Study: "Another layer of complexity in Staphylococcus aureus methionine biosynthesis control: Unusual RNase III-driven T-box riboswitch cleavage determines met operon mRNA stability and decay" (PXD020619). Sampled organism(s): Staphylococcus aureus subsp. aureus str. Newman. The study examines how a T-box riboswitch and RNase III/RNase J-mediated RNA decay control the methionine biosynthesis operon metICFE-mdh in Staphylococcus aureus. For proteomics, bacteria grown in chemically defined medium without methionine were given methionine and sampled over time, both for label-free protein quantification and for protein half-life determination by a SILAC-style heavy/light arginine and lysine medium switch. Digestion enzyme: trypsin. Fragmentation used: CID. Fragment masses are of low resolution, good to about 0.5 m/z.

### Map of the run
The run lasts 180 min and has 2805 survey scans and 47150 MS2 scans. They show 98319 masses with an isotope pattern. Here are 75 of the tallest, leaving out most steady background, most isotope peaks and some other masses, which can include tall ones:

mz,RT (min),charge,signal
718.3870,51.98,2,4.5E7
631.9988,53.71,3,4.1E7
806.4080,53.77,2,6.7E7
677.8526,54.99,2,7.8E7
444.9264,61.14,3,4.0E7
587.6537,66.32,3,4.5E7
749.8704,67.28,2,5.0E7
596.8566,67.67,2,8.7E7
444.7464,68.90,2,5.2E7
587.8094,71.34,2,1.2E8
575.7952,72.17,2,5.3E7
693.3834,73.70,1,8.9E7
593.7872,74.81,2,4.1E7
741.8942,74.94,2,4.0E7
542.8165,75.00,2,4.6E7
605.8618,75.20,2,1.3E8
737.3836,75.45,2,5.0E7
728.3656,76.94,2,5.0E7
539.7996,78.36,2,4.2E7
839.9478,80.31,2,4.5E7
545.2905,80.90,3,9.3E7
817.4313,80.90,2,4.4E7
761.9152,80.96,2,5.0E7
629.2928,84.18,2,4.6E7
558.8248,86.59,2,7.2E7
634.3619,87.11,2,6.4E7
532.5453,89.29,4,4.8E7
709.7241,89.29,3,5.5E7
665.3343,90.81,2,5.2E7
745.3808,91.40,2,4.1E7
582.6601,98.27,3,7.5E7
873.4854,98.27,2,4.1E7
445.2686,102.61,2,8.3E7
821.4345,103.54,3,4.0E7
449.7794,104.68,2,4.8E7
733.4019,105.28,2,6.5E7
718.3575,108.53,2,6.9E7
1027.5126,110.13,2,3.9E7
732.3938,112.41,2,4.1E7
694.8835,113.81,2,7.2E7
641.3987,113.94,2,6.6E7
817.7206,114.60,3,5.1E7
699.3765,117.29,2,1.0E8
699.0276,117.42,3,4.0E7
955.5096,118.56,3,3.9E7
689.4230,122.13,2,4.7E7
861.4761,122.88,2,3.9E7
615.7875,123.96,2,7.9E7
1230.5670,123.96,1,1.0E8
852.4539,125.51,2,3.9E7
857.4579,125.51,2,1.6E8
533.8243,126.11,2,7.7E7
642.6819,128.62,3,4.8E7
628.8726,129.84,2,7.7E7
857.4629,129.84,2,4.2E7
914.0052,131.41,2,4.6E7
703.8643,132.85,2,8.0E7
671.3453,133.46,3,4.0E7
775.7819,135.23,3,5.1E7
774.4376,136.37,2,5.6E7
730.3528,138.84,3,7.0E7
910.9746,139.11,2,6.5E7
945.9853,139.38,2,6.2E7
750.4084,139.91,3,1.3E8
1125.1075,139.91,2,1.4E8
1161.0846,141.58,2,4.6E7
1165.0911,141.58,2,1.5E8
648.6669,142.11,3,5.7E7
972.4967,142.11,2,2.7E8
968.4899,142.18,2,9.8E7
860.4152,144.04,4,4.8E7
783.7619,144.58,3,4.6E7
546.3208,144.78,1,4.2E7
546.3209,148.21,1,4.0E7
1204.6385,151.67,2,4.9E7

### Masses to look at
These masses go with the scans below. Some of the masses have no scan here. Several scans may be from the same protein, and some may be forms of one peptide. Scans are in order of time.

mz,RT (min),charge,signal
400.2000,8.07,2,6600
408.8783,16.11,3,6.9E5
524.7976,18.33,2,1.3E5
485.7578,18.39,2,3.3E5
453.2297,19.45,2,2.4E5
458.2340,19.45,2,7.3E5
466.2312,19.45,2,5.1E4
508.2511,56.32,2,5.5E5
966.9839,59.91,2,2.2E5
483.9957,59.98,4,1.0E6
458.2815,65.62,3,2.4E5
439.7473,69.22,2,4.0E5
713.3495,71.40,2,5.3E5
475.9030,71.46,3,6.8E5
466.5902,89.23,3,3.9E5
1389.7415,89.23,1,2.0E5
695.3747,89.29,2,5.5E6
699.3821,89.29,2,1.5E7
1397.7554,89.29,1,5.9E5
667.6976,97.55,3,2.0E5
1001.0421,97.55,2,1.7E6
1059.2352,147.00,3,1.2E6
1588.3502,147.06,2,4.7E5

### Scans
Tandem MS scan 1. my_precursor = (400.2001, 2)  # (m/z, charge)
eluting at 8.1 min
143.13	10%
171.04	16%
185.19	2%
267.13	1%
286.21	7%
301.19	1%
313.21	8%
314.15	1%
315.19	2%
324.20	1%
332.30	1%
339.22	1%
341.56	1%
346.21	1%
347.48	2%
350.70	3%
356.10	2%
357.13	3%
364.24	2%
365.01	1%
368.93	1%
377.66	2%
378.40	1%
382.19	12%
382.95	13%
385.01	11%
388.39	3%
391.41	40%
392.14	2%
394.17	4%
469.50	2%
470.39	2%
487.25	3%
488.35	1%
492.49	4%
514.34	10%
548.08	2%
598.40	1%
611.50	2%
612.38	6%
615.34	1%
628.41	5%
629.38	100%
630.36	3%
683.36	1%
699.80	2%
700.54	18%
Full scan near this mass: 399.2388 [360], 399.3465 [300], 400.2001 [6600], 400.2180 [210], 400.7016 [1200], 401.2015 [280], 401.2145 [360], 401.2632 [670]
Matched peaks:
313.21: y3 +GAR[+10.0083]
514.34: y5 +NS
629.38: y6 +D
700.54: y7 +A
350.70: y7++
171.04: b2 +VA
286.21: b3 +D
487.25: b5 +NS
612.38: y6-NH3
382.19: b4-H2O
143.13: a2
391.41: p-H2O++
488.35: b5 13C
630.36: y6 13C
ID: VADNSGAR[+10.0083] (0.99)
Source protein: Large ribosomal subunit protein uL14 (rplN, A6QJ82)

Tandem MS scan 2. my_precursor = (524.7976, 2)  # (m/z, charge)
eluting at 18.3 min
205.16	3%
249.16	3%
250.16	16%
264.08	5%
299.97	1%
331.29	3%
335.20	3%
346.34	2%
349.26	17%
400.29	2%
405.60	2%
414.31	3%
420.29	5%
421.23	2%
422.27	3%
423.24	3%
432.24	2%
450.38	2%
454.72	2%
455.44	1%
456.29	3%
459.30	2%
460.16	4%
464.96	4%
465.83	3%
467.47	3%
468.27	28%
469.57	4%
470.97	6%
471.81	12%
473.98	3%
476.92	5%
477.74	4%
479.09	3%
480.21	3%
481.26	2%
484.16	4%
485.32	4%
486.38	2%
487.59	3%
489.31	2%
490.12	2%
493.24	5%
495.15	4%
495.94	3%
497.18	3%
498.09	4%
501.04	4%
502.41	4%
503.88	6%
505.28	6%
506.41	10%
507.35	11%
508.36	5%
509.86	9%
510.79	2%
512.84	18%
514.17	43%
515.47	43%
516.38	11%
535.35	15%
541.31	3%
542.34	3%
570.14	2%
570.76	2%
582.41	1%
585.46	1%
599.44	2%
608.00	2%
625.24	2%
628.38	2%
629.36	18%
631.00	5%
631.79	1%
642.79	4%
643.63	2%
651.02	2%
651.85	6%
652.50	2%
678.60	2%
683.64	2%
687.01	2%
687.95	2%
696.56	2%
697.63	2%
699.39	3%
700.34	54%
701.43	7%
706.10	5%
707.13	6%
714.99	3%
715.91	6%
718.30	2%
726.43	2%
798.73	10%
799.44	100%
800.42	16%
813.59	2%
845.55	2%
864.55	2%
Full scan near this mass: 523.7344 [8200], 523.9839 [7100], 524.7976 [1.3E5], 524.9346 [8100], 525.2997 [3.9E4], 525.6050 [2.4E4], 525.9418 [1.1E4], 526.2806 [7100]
Against scan 1, this peptide measures about 249.19 Da heavier. The peaks in common include that scan's y5, y6 and y7. Shifted by that mass: scan 1's b2 to 420.29 (b4 here), b3 to 535.35 (b5 here).
Matched peaks:
514.17: y5
629.36: y6 +D
700.34: y7 +A
799.44: y8 +V
468.27: y9++ +K[+8.0142]
250.16: b2 +LK[+8.0142]
349.26: b3 +V
420.29: b4 +A
535.35: b5 +D
331.29: b3-H2O
507.35: a5
515.47: p-H2O++
701.43: y7 13C
800.42: y8 13C
ID: LK[+8.0142]VADNSGAR[+10.0083] (0.99)
Source protein: Large ribosomal subunit protein uL14 (rplN, A6QJ82)

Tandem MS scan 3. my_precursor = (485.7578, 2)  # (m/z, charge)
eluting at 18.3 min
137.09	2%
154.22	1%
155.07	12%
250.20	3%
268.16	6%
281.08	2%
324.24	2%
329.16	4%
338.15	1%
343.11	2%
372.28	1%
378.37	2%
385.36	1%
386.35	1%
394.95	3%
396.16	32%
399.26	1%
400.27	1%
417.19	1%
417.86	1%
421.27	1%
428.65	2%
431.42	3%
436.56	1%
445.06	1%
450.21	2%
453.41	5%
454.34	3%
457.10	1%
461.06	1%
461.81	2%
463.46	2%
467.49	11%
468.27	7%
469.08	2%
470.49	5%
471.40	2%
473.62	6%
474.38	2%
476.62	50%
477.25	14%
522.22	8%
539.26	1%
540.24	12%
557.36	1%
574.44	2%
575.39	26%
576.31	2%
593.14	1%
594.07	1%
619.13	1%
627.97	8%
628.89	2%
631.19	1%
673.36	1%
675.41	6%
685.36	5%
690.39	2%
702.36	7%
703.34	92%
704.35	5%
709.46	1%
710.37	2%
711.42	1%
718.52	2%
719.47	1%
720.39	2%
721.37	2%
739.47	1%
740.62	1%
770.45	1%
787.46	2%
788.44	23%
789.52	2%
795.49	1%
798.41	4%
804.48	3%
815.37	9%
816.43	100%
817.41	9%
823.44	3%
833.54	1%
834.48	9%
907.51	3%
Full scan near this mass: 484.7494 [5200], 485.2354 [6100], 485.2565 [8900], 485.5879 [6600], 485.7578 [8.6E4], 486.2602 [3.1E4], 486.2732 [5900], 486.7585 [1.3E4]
Matched peaks:
155.07: y1 +K[+8.0142]
268.16: y2 +I
431.42: y3 +Y
575.39: y5 +GS
690.39: y6 +D
804.48: y7 +N
281.08: b2 +R[+10.0083]N
396.16: b3 +D
540.24: b5 +GS
703.34: b6 +Y
816.43: b7 +I
137.09: y1-H2O
250.20: y2-H2O
522.22: b5-H2O
685.36: b6-H2O
798.41: b7-H2O
675.41: a6
788.44: a7
476.62: p-H2O++
576.31: y5 13C
704.35: b6 13C
817.41: b7 13C
ID: R[+10.0083]NDGSYIK[+8.0142] (0.99)
Source protein: Large ribosomal subunit protein uL14 (rplN, A6QJ82)

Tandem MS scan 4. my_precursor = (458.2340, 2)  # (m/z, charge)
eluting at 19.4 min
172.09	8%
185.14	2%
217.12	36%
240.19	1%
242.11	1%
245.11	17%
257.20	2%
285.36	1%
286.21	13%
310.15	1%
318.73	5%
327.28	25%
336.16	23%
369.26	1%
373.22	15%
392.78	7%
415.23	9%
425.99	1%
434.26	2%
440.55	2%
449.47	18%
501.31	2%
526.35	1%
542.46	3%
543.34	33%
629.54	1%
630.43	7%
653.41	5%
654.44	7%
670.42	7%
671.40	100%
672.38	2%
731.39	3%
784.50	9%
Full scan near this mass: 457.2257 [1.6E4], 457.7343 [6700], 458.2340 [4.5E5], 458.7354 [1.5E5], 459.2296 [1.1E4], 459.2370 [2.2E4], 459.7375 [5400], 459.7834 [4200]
Matched peaks:
185.14: y1 +R[+10.0083]
286.21: y2 +T
415.23: y3 +E
543.34: y4 +Q
671.40: y5 +Q
336.16: y5++
784.50: y6 +I
392.78: y6++
245.11: b2 +MI
373.22: b3 +Q
501.31: b4 +Q
630.43: b5 +E
731.39: b6 +T
653.41: y5-H2O
654.44: y5-NH3
327.28: y5-H2O++
217.12: a2
449.47: p-H2O++
672.38: y5 13C
ID: MIQQETR[+10.0083] (0.99)
Source protein: Large ribosomal subunit protein uL14 (rplN, A6QJ82)

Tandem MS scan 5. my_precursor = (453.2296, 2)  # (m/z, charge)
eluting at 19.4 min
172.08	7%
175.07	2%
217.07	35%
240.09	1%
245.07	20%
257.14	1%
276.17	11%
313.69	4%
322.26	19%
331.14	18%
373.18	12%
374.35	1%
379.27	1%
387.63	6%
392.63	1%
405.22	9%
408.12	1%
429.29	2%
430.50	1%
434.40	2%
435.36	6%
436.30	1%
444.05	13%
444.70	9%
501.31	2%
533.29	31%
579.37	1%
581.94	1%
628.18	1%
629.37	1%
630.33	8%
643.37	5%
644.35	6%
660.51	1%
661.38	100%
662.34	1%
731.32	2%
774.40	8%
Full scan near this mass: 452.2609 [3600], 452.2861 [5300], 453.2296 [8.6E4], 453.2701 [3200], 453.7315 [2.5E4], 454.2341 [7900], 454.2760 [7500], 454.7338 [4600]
Against scan 4, this peptide measures about 10.01 Da lighter. The peaks in common include scan 4's b2, b3, b4, b5 and b6. Moved by the same mass: that scan's y1 to 175.07, y2 to 276.17, y3 to 405.22, y4 to 533.29, y5 to 661.38.
Matched peaks:
175.07: y1 +R
276.17: y2 +T
405.22: y3 +E
533.29: y4 +Q
661.38: y5 +Q
331.14: y5++
774.40: y6 +I
387.63: y6++
245.07: b2 +MI
373.18: b3 +Q
501.31: b4 +Q
630.33: b5 +E
731.32: b6 +T
643.37: y5-H2O
644.35: y5-NH3
322.26: y5-H2O++
217.07: a2
444.05: p-H2O++
374.35: b3 13C
662.34: y5 13C
ID: MIQQETR (0.99)
Source protein: Large ribosomal subunit protein uL14 (rplN, A6QJ82)

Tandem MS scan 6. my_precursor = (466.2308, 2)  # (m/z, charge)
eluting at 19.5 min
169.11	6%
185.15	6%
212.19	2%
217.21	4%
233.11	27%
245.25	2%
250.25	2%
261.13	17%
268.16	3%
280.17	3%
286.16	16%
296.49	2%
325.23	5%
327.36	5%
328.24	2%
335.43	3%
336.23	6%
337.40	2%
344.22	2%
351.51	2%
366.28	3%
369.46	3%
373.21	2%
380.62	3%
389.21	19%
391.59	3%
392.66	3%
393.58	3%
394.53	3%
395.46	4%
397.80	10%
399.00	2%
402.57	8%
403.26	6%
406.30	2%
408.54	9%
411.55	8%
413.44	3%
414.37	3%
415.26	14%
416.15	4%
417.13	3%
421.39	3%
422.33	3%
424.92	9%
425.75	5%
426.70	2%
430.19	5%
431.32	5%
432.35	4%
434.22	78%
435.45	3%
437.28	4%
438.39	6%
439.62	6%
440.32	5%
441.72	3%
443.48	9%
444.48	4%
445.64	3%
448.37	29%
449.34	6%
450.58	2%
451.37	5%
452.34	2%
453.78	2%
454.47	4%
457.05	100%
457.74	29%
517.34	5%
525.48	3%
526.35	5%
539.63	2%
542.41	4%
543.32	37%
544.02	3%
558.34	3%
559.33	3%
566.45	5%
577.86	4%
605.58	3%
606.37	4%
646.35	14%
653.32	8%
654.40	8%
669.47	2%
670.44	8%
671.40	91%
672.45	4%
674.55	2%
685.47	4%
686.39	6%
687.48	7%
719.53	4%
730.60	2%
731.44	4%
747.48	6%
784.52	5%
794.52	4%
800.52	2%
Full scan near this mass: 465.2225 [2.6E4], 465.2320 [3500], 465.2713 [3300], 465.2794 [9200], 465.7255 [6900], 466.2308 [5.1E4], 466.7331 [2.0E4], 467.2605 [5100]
Relative to scan 4, this peptide measures about 15.99 Da heavier. Recurring here: scan 4's y1, y2, y3, y4, y5 and y6. Shifted by that mass: that scan's b2 to 261.13, b3 to 389.21, b4 to 517.34, b5 to 646.35.
Matched peaks:
185.15: y1 +R[+10.0083]
286.16: y2 +T
415.26: y3 +E
543.32: y4 +Q
671.40: y5 +Q
784.52: y6 +I
261.13: b2 +M[+15.9949]I
389.21: b3 +Q
517.34: b4 +Q
646.35: b5 +E
268.16: y2-H2O
653.32: y5-H2O
654.40: y5-NH3
233.11: a2
457.05: p-H2O++
416.15: y3 13C
672.45: y5 13C
ID: M[+15.9949]IQQETR[+10.0083] (0.99)
Source protein: Large ribosomal subunit protein uL14 (rplN, A6QJ82)

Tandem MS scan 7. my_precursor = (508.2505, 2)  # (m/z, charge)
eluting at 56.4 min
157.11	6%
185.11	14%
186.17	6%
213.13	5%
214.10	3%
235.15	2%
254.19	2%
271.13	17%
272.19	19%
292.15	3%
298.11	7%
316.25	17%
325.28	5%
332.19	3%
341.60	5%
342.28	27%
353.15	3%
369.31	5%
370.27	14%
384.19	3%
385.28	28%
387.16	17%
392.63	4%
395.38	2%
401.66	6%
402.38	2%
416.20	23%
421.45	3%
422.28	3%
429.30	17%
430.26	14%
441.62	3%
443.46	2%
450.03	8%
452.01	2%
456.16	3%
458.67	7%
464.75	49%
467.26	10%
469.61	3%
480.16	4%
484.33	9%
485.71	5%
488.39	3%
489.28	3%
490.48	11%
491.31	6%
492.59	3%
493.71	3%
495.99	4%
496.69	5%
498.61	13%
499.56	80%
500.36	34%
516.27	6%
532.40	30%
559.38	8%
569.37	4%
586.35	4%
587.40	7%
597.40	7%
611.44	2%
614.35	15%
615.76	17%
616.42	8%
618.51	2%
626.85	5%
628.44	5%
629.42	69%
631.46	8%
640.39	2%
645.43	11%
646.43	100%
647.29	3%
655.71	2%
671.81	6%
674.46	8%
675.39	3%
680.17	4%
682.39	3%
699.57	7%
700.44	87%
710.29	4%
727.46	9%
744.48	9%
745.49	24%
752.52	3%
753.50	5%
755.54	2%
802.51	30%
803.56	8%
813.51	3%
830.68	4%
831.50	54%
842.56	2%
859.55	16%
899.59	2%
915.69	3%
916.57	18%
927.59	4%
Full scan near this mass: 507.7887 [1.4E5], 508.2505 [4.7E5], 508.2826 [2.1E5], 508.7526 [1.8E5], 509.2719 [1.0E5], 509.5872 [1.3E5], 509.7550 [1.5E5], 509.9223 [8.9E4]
Matched peaks:
429.30: y3 +IMR[+10.0083]
500.36: y4 +A
629.42: y5 +E
700.44: y6 +A
831.50: y7 +M
416.20: y7++
464.75: y8++ +P
387.16: b4
516.27: b5 +E
587.40: b6 +A
611.44: y5-H2O
369.31: b4-H2O
569.37: b6-H2O
157.11: a2
185.11: y1 or b2
316.25: y2 or b3
499.56: p-H2O++
ID: SPMAEAIMR[+10.0083] (0.99)
Source protein: Low molecular weight protein-tyrosine-phosphatase PtpA (ptpA, A0A0H3K9F2)

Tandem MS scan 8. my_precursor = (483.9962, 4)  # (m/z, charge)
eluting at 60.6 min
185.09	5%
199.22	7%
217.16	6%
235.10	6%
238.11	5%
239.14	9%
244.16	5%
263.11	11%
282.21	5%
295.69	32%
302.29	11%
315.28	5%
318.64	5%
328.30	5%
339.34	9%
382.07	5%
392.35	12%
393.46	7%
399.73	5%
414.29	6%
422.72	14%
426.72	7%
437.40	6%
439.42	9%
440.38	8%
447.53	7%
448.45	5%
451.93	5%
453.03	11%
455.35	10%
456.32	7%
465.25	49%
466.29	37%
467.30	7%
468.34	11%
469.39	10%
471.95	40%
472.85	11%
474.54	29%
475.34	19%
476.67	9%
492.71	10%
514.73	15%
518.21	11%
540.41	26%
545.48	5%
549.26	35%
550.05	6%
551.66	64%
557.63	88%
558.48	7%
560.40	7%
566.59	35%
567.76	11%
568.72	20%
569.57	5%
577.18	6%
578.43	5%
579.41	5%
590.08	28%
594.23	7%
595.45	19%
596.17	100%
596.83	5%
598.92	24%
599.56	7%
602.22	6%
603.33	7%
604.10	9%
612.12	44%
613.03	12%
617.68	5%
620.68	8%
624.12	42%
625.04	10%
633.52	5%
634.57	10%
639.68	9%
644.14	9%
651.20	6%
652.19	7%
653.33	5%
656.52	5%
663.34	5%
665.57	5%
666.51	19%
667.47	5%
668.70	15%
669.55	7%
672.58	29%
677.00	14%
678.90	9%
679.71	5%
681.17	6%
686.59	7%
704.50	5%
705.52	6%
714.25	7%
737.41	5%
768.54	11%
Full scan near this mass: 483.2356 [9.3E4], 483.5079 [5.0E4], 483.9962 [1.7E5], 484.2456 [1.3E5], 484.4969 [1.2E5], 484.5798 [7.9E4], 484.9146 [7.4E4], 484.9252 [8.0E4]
Matched peaks:
185.09: y1 +R[+10.0083]
282.21: y2 +P
339.34: y3 +G
295.69: y5++ +DK[+8.0142]
492.71: y8++ +IR[+10.0083]D
549.26: y9++ +I
598.92: y10++ +V
678.90: y11++ +C[+57.0215]
557.63: y14+++ +ENA
596.17: y15+++ +D
263.11: b2 +FD
577.18: b5 +ENA
672.58: b11++
ID: FDENAC[+57.0215]VIIR[+10.0083]DDK[+8.0142]GPR[+10.0083] (0.99)
Source protein: Large ribosomal subunit protein uL14 (rplN, A6QJ82)

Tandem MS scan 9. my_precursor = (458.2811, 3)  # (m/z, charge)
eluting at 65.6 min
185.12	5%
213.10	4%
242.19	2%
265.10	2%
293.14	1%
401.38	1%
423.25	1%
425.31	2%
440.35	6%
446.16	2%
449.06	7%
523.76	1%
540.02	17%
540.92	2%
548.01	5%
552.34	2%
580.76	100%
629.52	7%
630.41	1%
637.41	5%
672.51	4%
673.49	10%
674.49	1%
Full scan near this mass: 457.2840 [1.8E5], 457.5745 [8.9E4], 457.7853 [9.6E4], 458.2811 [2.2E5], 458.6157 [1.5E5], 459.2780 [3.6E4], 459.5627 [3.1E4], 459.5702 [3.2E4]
Matched peaks:
580.76: y13++
637.41: y14++ +I
213.10: b2 +VI
185.12: a2
242.19: a3
ID: VIGGGLPVGAFGGK[+8.0142]K[+8.0142] (0.80); or something unlisted (0.20)
Source protein: Glutamate-1-semialdehyde 2,1-aminomutase 1 (hemL1, A6QHK1), if the peptide is right

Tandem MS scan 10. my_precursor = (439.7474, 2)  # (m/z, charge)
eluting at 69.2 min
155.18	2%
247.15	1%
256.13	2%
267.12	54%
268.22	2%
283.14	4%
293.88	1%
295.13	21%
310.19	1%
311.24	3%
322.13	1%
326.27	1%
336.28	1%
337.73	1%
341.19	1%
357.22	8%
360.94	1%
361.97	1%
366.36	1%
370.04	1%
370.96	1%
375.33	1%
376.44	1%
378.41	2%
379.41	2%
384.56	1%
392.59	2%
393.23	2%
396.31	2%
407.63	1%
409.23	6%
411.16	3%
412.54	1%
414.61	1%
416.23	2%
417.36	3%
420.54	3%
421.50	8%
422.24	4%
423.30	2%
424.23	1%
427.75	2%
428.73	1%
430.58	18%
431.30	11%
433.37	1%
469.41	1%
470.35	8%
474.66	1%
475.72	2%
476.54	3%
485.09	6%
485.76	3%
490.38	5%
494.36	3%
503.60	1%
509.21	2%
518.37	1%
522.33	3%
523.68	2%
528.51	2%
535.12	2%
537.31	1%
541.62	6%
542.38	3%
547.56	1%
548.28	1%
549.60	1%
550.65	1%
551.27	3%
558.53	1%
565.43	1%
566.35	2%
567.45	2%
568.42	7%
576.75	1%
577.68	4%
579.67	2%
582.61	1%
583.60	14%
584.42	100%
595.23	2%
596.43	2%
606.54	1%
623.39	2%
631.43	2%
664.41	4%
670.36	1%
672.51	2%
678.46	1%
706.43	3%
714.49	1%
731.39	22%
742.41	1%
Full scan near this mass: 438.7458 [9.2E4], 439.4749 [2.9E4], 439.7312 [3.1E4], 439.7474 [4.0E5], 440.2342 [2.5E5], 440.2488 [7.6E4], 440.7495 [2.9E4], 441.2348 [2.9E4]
Matched peaks:
256.13: y2 +TK[+8.0142]
357.22: y3 +T
470.35: y4 +L
584.42: y5 +N
731.39: y6 +F
295.13: b2 +FF
409.23: b3 +N
522.33: b4 +L
623.39: b5 +T
566.35: y5-H2O
706.43: b6-H2O
267.12: a2
430.58: p-H2O++
ID: FFNLTTK[+8.0142] (0.99)
Source protein: Uncharacterized protein (NWMN_0663, A0A0H3KEZ6)

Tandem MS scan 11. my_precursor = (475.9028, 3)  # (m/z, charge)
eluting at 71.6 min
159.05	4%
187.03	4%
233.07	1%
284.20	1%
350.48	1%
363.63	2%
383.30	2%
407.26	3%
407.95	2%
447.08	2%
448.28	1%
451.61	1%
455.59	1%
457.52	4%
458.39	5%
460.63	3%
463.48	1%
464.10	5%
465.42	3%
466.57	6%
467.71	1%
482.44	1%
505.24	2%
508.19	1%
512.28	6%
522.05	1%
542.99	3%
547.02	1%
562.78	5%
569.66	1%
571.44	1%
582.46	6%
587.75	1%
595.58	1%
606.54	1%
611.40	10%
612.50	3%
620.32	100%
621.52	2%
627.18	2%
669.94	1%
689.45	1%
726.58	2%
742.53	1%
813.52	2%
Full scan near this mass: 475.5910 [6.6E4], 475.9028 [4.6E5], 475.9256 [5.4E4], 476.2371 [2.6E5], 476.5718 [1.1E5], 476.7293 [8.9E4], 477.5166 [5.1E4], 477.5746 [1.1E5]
Matched peaks:
512.28: y9++
562.78: y10++ +T
620.32: y11++ +D
187.03: b2 +SV
611.40: y11-H2O++
407.26: b8-H2O++
159.05: a2
ID: SVDTPAIFMDHGK[+8.0142] (0.99)
Source protein: Glutamate-1-semialdehyde 2,1-aminomutase 1 (hemL1, A6QHK1)

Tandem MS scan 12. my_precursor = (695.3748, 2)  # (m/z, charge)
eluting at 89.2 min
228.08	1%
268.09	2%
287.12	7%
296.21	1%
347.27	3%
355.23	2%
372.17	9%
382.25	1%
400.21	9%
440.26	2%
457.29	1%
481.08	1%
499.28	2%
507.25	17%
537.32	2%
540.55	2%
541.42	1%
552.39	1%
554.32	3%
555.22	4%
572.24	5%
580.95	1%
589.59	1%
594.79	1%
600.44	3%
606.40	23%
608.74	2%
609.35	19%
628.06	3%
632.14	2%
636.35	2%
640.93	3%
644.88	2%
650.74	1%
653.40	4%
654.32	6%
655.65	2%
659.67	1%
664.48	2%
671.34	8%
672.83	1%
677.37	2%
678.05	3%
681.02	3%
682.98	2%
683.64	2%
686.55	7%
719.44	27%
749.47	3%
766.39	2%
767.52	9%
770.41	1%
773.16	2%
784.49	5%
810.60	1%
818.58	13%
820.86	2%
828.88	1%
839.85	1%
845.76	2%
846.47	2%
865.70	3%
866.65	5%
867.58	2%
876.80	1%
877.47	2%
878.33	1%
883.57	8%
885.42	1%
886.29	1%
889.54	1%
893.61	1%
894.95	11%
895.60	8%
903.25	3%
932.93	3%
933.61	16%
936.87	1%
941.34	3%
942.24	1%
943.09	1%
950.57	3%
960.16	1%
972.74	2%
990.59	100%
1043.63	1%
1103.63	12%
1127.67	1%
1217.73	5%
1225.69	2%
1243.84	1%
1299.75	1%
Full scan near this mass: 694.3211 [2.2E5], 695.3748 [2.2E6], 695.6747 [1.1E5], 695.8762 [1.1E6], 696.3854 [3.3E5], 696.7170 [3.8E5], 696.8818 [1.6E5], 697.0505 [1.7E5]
Matched peaks:
347.27: y3 +TVK
507.25: y4 +C[+57.0215]
606.40: y5 +V
719.44: y6 +I
818.58: y7 +V
933.61: y8 +D
990.59: y9 +G
1103.63: y10 +I
1217.73: y11 +N
609.35: y11++
287.12: b3 +TAN
400.21: b4 +I
572.24: b6 +GD
671.34: b7 +V
784.49: b8 +I
883.57: b9 +V
440.26: b5-NH3
554.32: b6-H2O
555.22: b6-NH3
653.40: b7-H2O
654.32: b7-NH3
767.52: b8-NH3
866.65: b9-NH3
372.17: a4
686.55: p-H2O++
867.58: b9-NH3 13C
ID: TANIGDVIVC[+57.0215]TVK (0.99)
Source protein: Large ribosomal subunit protein uL14 (rplN, A6QJ82)

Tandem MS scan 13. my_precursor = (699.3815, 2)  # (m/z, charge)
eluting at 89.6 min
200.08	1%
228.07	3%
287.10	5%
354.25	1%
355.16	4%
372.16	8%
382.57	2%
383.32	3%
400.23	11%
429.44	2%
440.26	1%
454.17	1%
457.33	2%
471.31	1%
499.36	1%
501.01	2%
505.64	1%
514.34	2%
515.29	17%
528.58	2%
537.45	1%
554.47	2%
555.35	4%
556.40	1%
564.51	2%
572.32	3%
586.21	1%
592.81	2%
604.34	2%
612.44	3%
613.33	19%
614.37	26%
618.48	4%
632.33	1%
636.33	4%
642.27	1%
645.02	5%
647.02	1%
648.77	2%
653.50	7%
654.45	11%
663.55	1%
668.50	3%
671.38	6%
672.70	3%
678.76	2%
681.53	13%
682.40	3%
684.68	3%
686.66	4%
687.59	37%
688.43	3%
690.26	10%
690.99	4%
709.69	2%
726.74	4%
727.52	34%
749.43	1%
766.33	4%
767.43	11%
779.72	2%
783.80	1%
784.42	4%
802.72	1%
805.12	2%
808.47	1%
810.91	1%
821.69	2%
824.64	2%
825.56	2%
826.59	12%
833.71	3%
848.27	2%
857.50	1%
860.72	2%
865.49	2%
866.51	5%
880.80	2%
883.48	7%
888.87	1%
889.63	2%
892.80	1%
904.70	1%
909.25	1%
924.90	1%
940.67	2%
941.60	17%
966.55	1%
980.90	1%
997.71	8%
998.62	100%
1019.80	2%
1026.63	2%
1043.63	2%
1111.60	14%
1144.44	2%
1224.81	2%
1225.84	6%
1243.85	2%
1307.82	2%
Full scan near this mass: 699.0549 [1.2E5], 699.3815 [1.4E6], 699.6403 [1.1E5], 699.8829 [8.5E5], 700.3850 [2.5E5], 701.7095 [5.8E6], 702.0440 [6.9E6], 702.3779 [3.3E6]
Relative to scan 12, this peptide measures about 8.01 Da heavier. Shared peaks include scan 12's b3, b4, b6, b7, b8 and b9. Shifted by that mass: scan 12's y3 to 355.16, y4 to 515.29, y5 to 614.37, y6 to 727.52, y7 to 826.59.
Matched peaks:
355.16: y3 +TVK[+8.0142]
515.29: y4 +C[+57.0215]
614.37: y5 +V
727.52: y6 +I
826.59: y7 +V
941.60: y8 +D
998.62: y9 +G
1111.60: y10 +I
613.33: y11++ +N
287.10: b3 +TAN
400.23: b4 +I
572.32: b6 +GD
671.38: b7 +V
784.42: b8 +I
883.48: b9 +V
383.32: b4-NH3
555.35: b6-NH3
653.50: b7-H2O
654.45: b7-NH3
766.33: b8-H2O
767.43: b8-NH3
865.49: b9-H2O
866.51: b9-NH3
372.16: a4
690.26: p-H2O++
556.40: b6-NH3 13C
ID: TANIGDVIVC[+57.0215]TVK[+8.0142] (0.99)
Source protein: Large ribosomal subunit protein uL14 (rplN, A6QJ82)

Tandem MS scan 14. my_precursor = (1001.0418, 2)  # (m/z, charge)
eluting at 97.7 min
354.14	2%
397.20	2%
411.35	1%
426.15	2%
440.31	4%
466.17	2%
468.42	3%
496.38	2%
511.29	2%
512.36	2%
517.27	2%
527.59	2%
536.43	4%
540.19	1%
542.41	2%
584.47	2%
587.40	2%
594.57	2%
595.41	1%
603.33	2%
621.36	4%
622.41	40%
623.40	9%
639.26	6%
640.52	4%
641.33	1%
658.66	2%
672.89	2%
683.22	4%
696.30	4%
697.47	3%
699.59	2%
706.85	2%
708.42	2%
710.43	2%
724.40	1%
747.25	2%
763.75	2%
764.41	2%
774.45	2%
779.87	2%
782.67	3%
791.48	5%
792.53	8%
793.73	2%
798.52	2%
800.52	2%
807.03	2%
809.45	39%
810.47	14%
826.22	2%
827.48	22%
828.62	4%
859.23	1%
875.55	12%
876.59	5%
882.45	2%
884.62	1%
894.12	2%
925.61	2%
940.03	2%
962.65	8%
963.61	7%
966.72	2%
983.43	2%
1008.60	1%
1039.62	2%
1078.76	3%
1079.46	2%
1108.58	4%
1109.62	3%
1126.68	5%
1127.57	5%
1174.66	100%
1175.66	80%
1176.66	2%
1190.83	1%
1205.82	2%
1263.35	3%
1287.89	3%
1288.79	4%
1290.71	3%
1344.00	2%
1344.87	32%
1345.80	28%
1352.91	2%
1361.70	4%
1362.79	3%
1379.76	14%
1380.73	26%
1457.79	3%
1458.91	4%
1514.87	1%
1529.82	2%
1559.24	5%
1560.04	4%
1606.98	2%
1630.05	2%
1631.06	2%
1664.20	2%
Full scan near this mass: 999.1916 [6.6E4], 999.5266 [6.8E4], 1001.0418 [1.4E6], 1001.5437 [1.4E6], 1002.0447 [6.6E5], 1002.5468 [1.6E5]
Matched peaks:
622.41: y6
875.55: y9 +PGV
962.65: y10 +S
1174.66: y12 +PD
1287.89: y13 +L
1344.87: y14 +G
1457.79: y15 +L
1630.05: y17 +AT
827.48: b10
1039.62: b12 +PD
1126.68: b13 +S
1379.76: b16 +PGV
809.45: b10-H2O
1108.58: b13-H2O
1361.70: b16-H2O
1458.91: b17-H2O
623.40: y6 13C
810.47: b10-H2O 13C
828.62: b10 13C
876.59: y9 13C
1175.66: y12 13C
1345.80: y14 13C
1362.79: b16-H2O 13C
1631.06: y17 13C
ID: AGSGVATLGLPDSPGVPEGIAK[+8.0142] (0.90)
Source protein: Glutamate-1-semialdehyde 2,1-aminomutase 1 (hemL1, A6QHK1)

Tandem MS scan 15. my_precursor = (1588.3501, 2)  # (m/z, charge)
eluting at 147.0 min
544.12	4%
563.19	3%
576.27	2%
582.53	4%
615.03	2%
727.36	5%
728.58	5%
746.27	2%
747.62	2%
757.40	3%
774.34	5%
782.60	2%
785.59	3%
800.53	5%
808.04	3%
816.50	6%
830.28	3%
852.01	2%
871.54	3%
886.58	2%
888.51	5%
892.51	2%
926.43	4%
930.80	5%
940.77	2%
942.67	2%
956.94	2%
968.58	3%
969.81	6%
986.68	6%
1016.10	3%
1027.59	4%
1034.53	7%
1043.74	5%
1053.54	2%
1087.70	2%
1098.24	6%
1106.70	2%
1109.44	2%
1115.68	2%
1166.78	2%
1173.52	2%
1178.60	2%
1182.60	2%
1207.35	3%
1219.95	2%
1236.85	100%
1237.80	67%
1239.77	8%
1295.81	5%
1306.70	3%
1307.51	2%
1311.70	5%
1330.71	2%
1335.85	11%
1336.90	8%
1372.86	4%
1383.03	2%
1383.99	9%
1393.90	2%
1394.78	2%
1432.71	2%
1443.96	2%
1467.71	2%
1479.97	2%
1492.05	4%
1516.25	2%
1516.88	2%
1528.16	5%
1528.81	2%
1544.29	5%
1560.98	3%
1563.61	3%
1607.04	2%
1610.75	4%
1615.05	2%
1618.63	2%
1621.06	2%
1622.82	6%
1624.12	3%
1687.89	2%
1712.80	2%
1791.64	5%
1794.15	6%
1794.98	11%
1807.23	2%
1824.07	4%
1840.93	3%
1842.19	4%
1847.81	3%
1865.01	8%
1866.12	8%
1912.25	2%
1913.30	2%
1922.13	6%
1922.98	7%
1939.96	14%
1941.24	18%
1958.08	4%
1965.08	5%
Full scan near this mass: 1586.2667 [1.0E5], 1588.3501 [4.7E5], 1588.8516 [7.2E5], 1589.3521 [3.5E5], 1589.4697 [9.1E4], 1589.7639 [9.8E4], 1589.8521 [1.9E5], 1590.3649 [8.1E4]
Matched peaks:
800.53: y7
1236.85: y11
1335.85: y12 +V
1492.05: y14 +GV
1622.82: y15 +M
1794.15: y17 +GN
1865.01: y18 +A
774.34: b8
986.68: b10 +IV
1115.68: b11 +E
1311.70: b13 +PV
1840.93: b19
1939.96: b20 +V
757.40: b8-NH3
968.58: b10-H2O
1824.07: b19-NH3
1922.13: b20-H2O
1087.70: a11
1237.80: y11 13C
1336.90: y12 13C
1866.12: y18 13C
ID: FGNDIAGVIVEPVAGNMGVVPPIEGFLQGLR[+10.0083] (0.90)
Source protein: Glutamate-1-semialdehyde 2,1-aminomutase 1 (hemL1, A6QHK1)

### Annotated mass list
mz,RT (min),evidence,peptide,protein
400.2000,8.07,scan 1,VADNSGAR[+10.0083],rplN
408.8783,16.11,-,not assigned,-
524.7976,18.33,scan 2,LK[+8.0142]VADNSGAR[+10.0083],rplN
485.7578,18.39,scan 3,R[+10.0083]NDGSYIK[+8.0142],rplN
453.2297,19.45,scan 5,MIQQETR,rplN
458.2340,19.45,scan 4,MIQQETR[+10.0083],rplN
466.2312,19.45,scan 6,M[+15.9949]IQQETR[+10.0083],rplN
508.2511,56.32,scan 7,SPMAEAIMR[+10.0083],ptpA
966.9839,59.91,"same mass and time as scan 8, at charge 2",FDENAC[+57.0215]VIIR[+10.0083]DDK[+8.0142]GPR[+10.0083],rplN
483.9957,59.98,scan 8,FDENAC[+57.0215]VIIR[+10.0083]DDK[+8.0142]GPR[+10.0083],rplN
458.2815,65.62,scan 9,VIGGGLPVGAFGGK[+8.0142]K[+8.0142] (uncertain),"hemL1, if the peptide is right"
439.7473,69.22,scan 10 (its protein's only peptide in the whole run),FFNLTTK[+8.0142],Uncharacterized protein (A0A0H3KEZ6) (rests on one peptide)
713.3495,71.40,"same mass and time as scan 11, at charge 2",SVDTPAIFMDHGK[+8.0142],hemL1
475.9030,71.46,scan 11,SVDTPAIFMDHGK[+8.0142],hemL1
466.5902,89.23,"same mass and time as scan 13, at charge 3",TANIGDVIVC[+57.0215]TVK[+8.0142],rplN
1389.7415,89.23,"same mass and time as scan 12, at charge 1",TANIGDVIVC[+57.0215]TVK,rplN
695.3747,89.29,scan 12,TANIGDVIVC[+57.0215]TVK,rplN
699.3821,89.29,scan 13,TANIGDVIVC[+57.0215]TVK[+8.0142],rplN
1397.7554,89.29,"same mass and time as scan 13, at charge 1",TANIGDVIVC[+57.0215]TVK[+8.0142],rplN
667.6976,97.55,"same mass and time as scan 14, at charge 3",AGSGVATLGLPDSPGVPEGIAK[+8.0142],hemL1
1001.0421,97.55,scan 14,AGSGVATLGLPDSPGVPEGIAK[+8.0142],hemL1
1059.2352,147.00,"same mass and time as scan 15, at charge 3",FGNDIAGVIVEPVAGNMGVVPPIEGFLQGLR[+10.0083],hemL1
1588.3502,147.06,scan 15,FGNDIAGVIVEPVAGNMGVVPPIEGFLQGLR[+10.0083],hemL1

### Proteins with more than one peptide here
- Scans 1, 2, 3, 4, 5, 6, 8, 12 and 13: 6 peptides of Large ribosomal subunit protein uL14 (rplN, A6QJ82). These scans cover residues 1-17, 32-44 and 71-94 of its 122 residues.
- Scans 11, 14 and 15: 3 peptides of Glutamate-1-semialdehyde 2,1-aminomutase 1 (hemL1, A6QHK1). These scans cover residues 30-42, 155-176 and 196-226 of its 428 residues. Scan 9 may belong here too.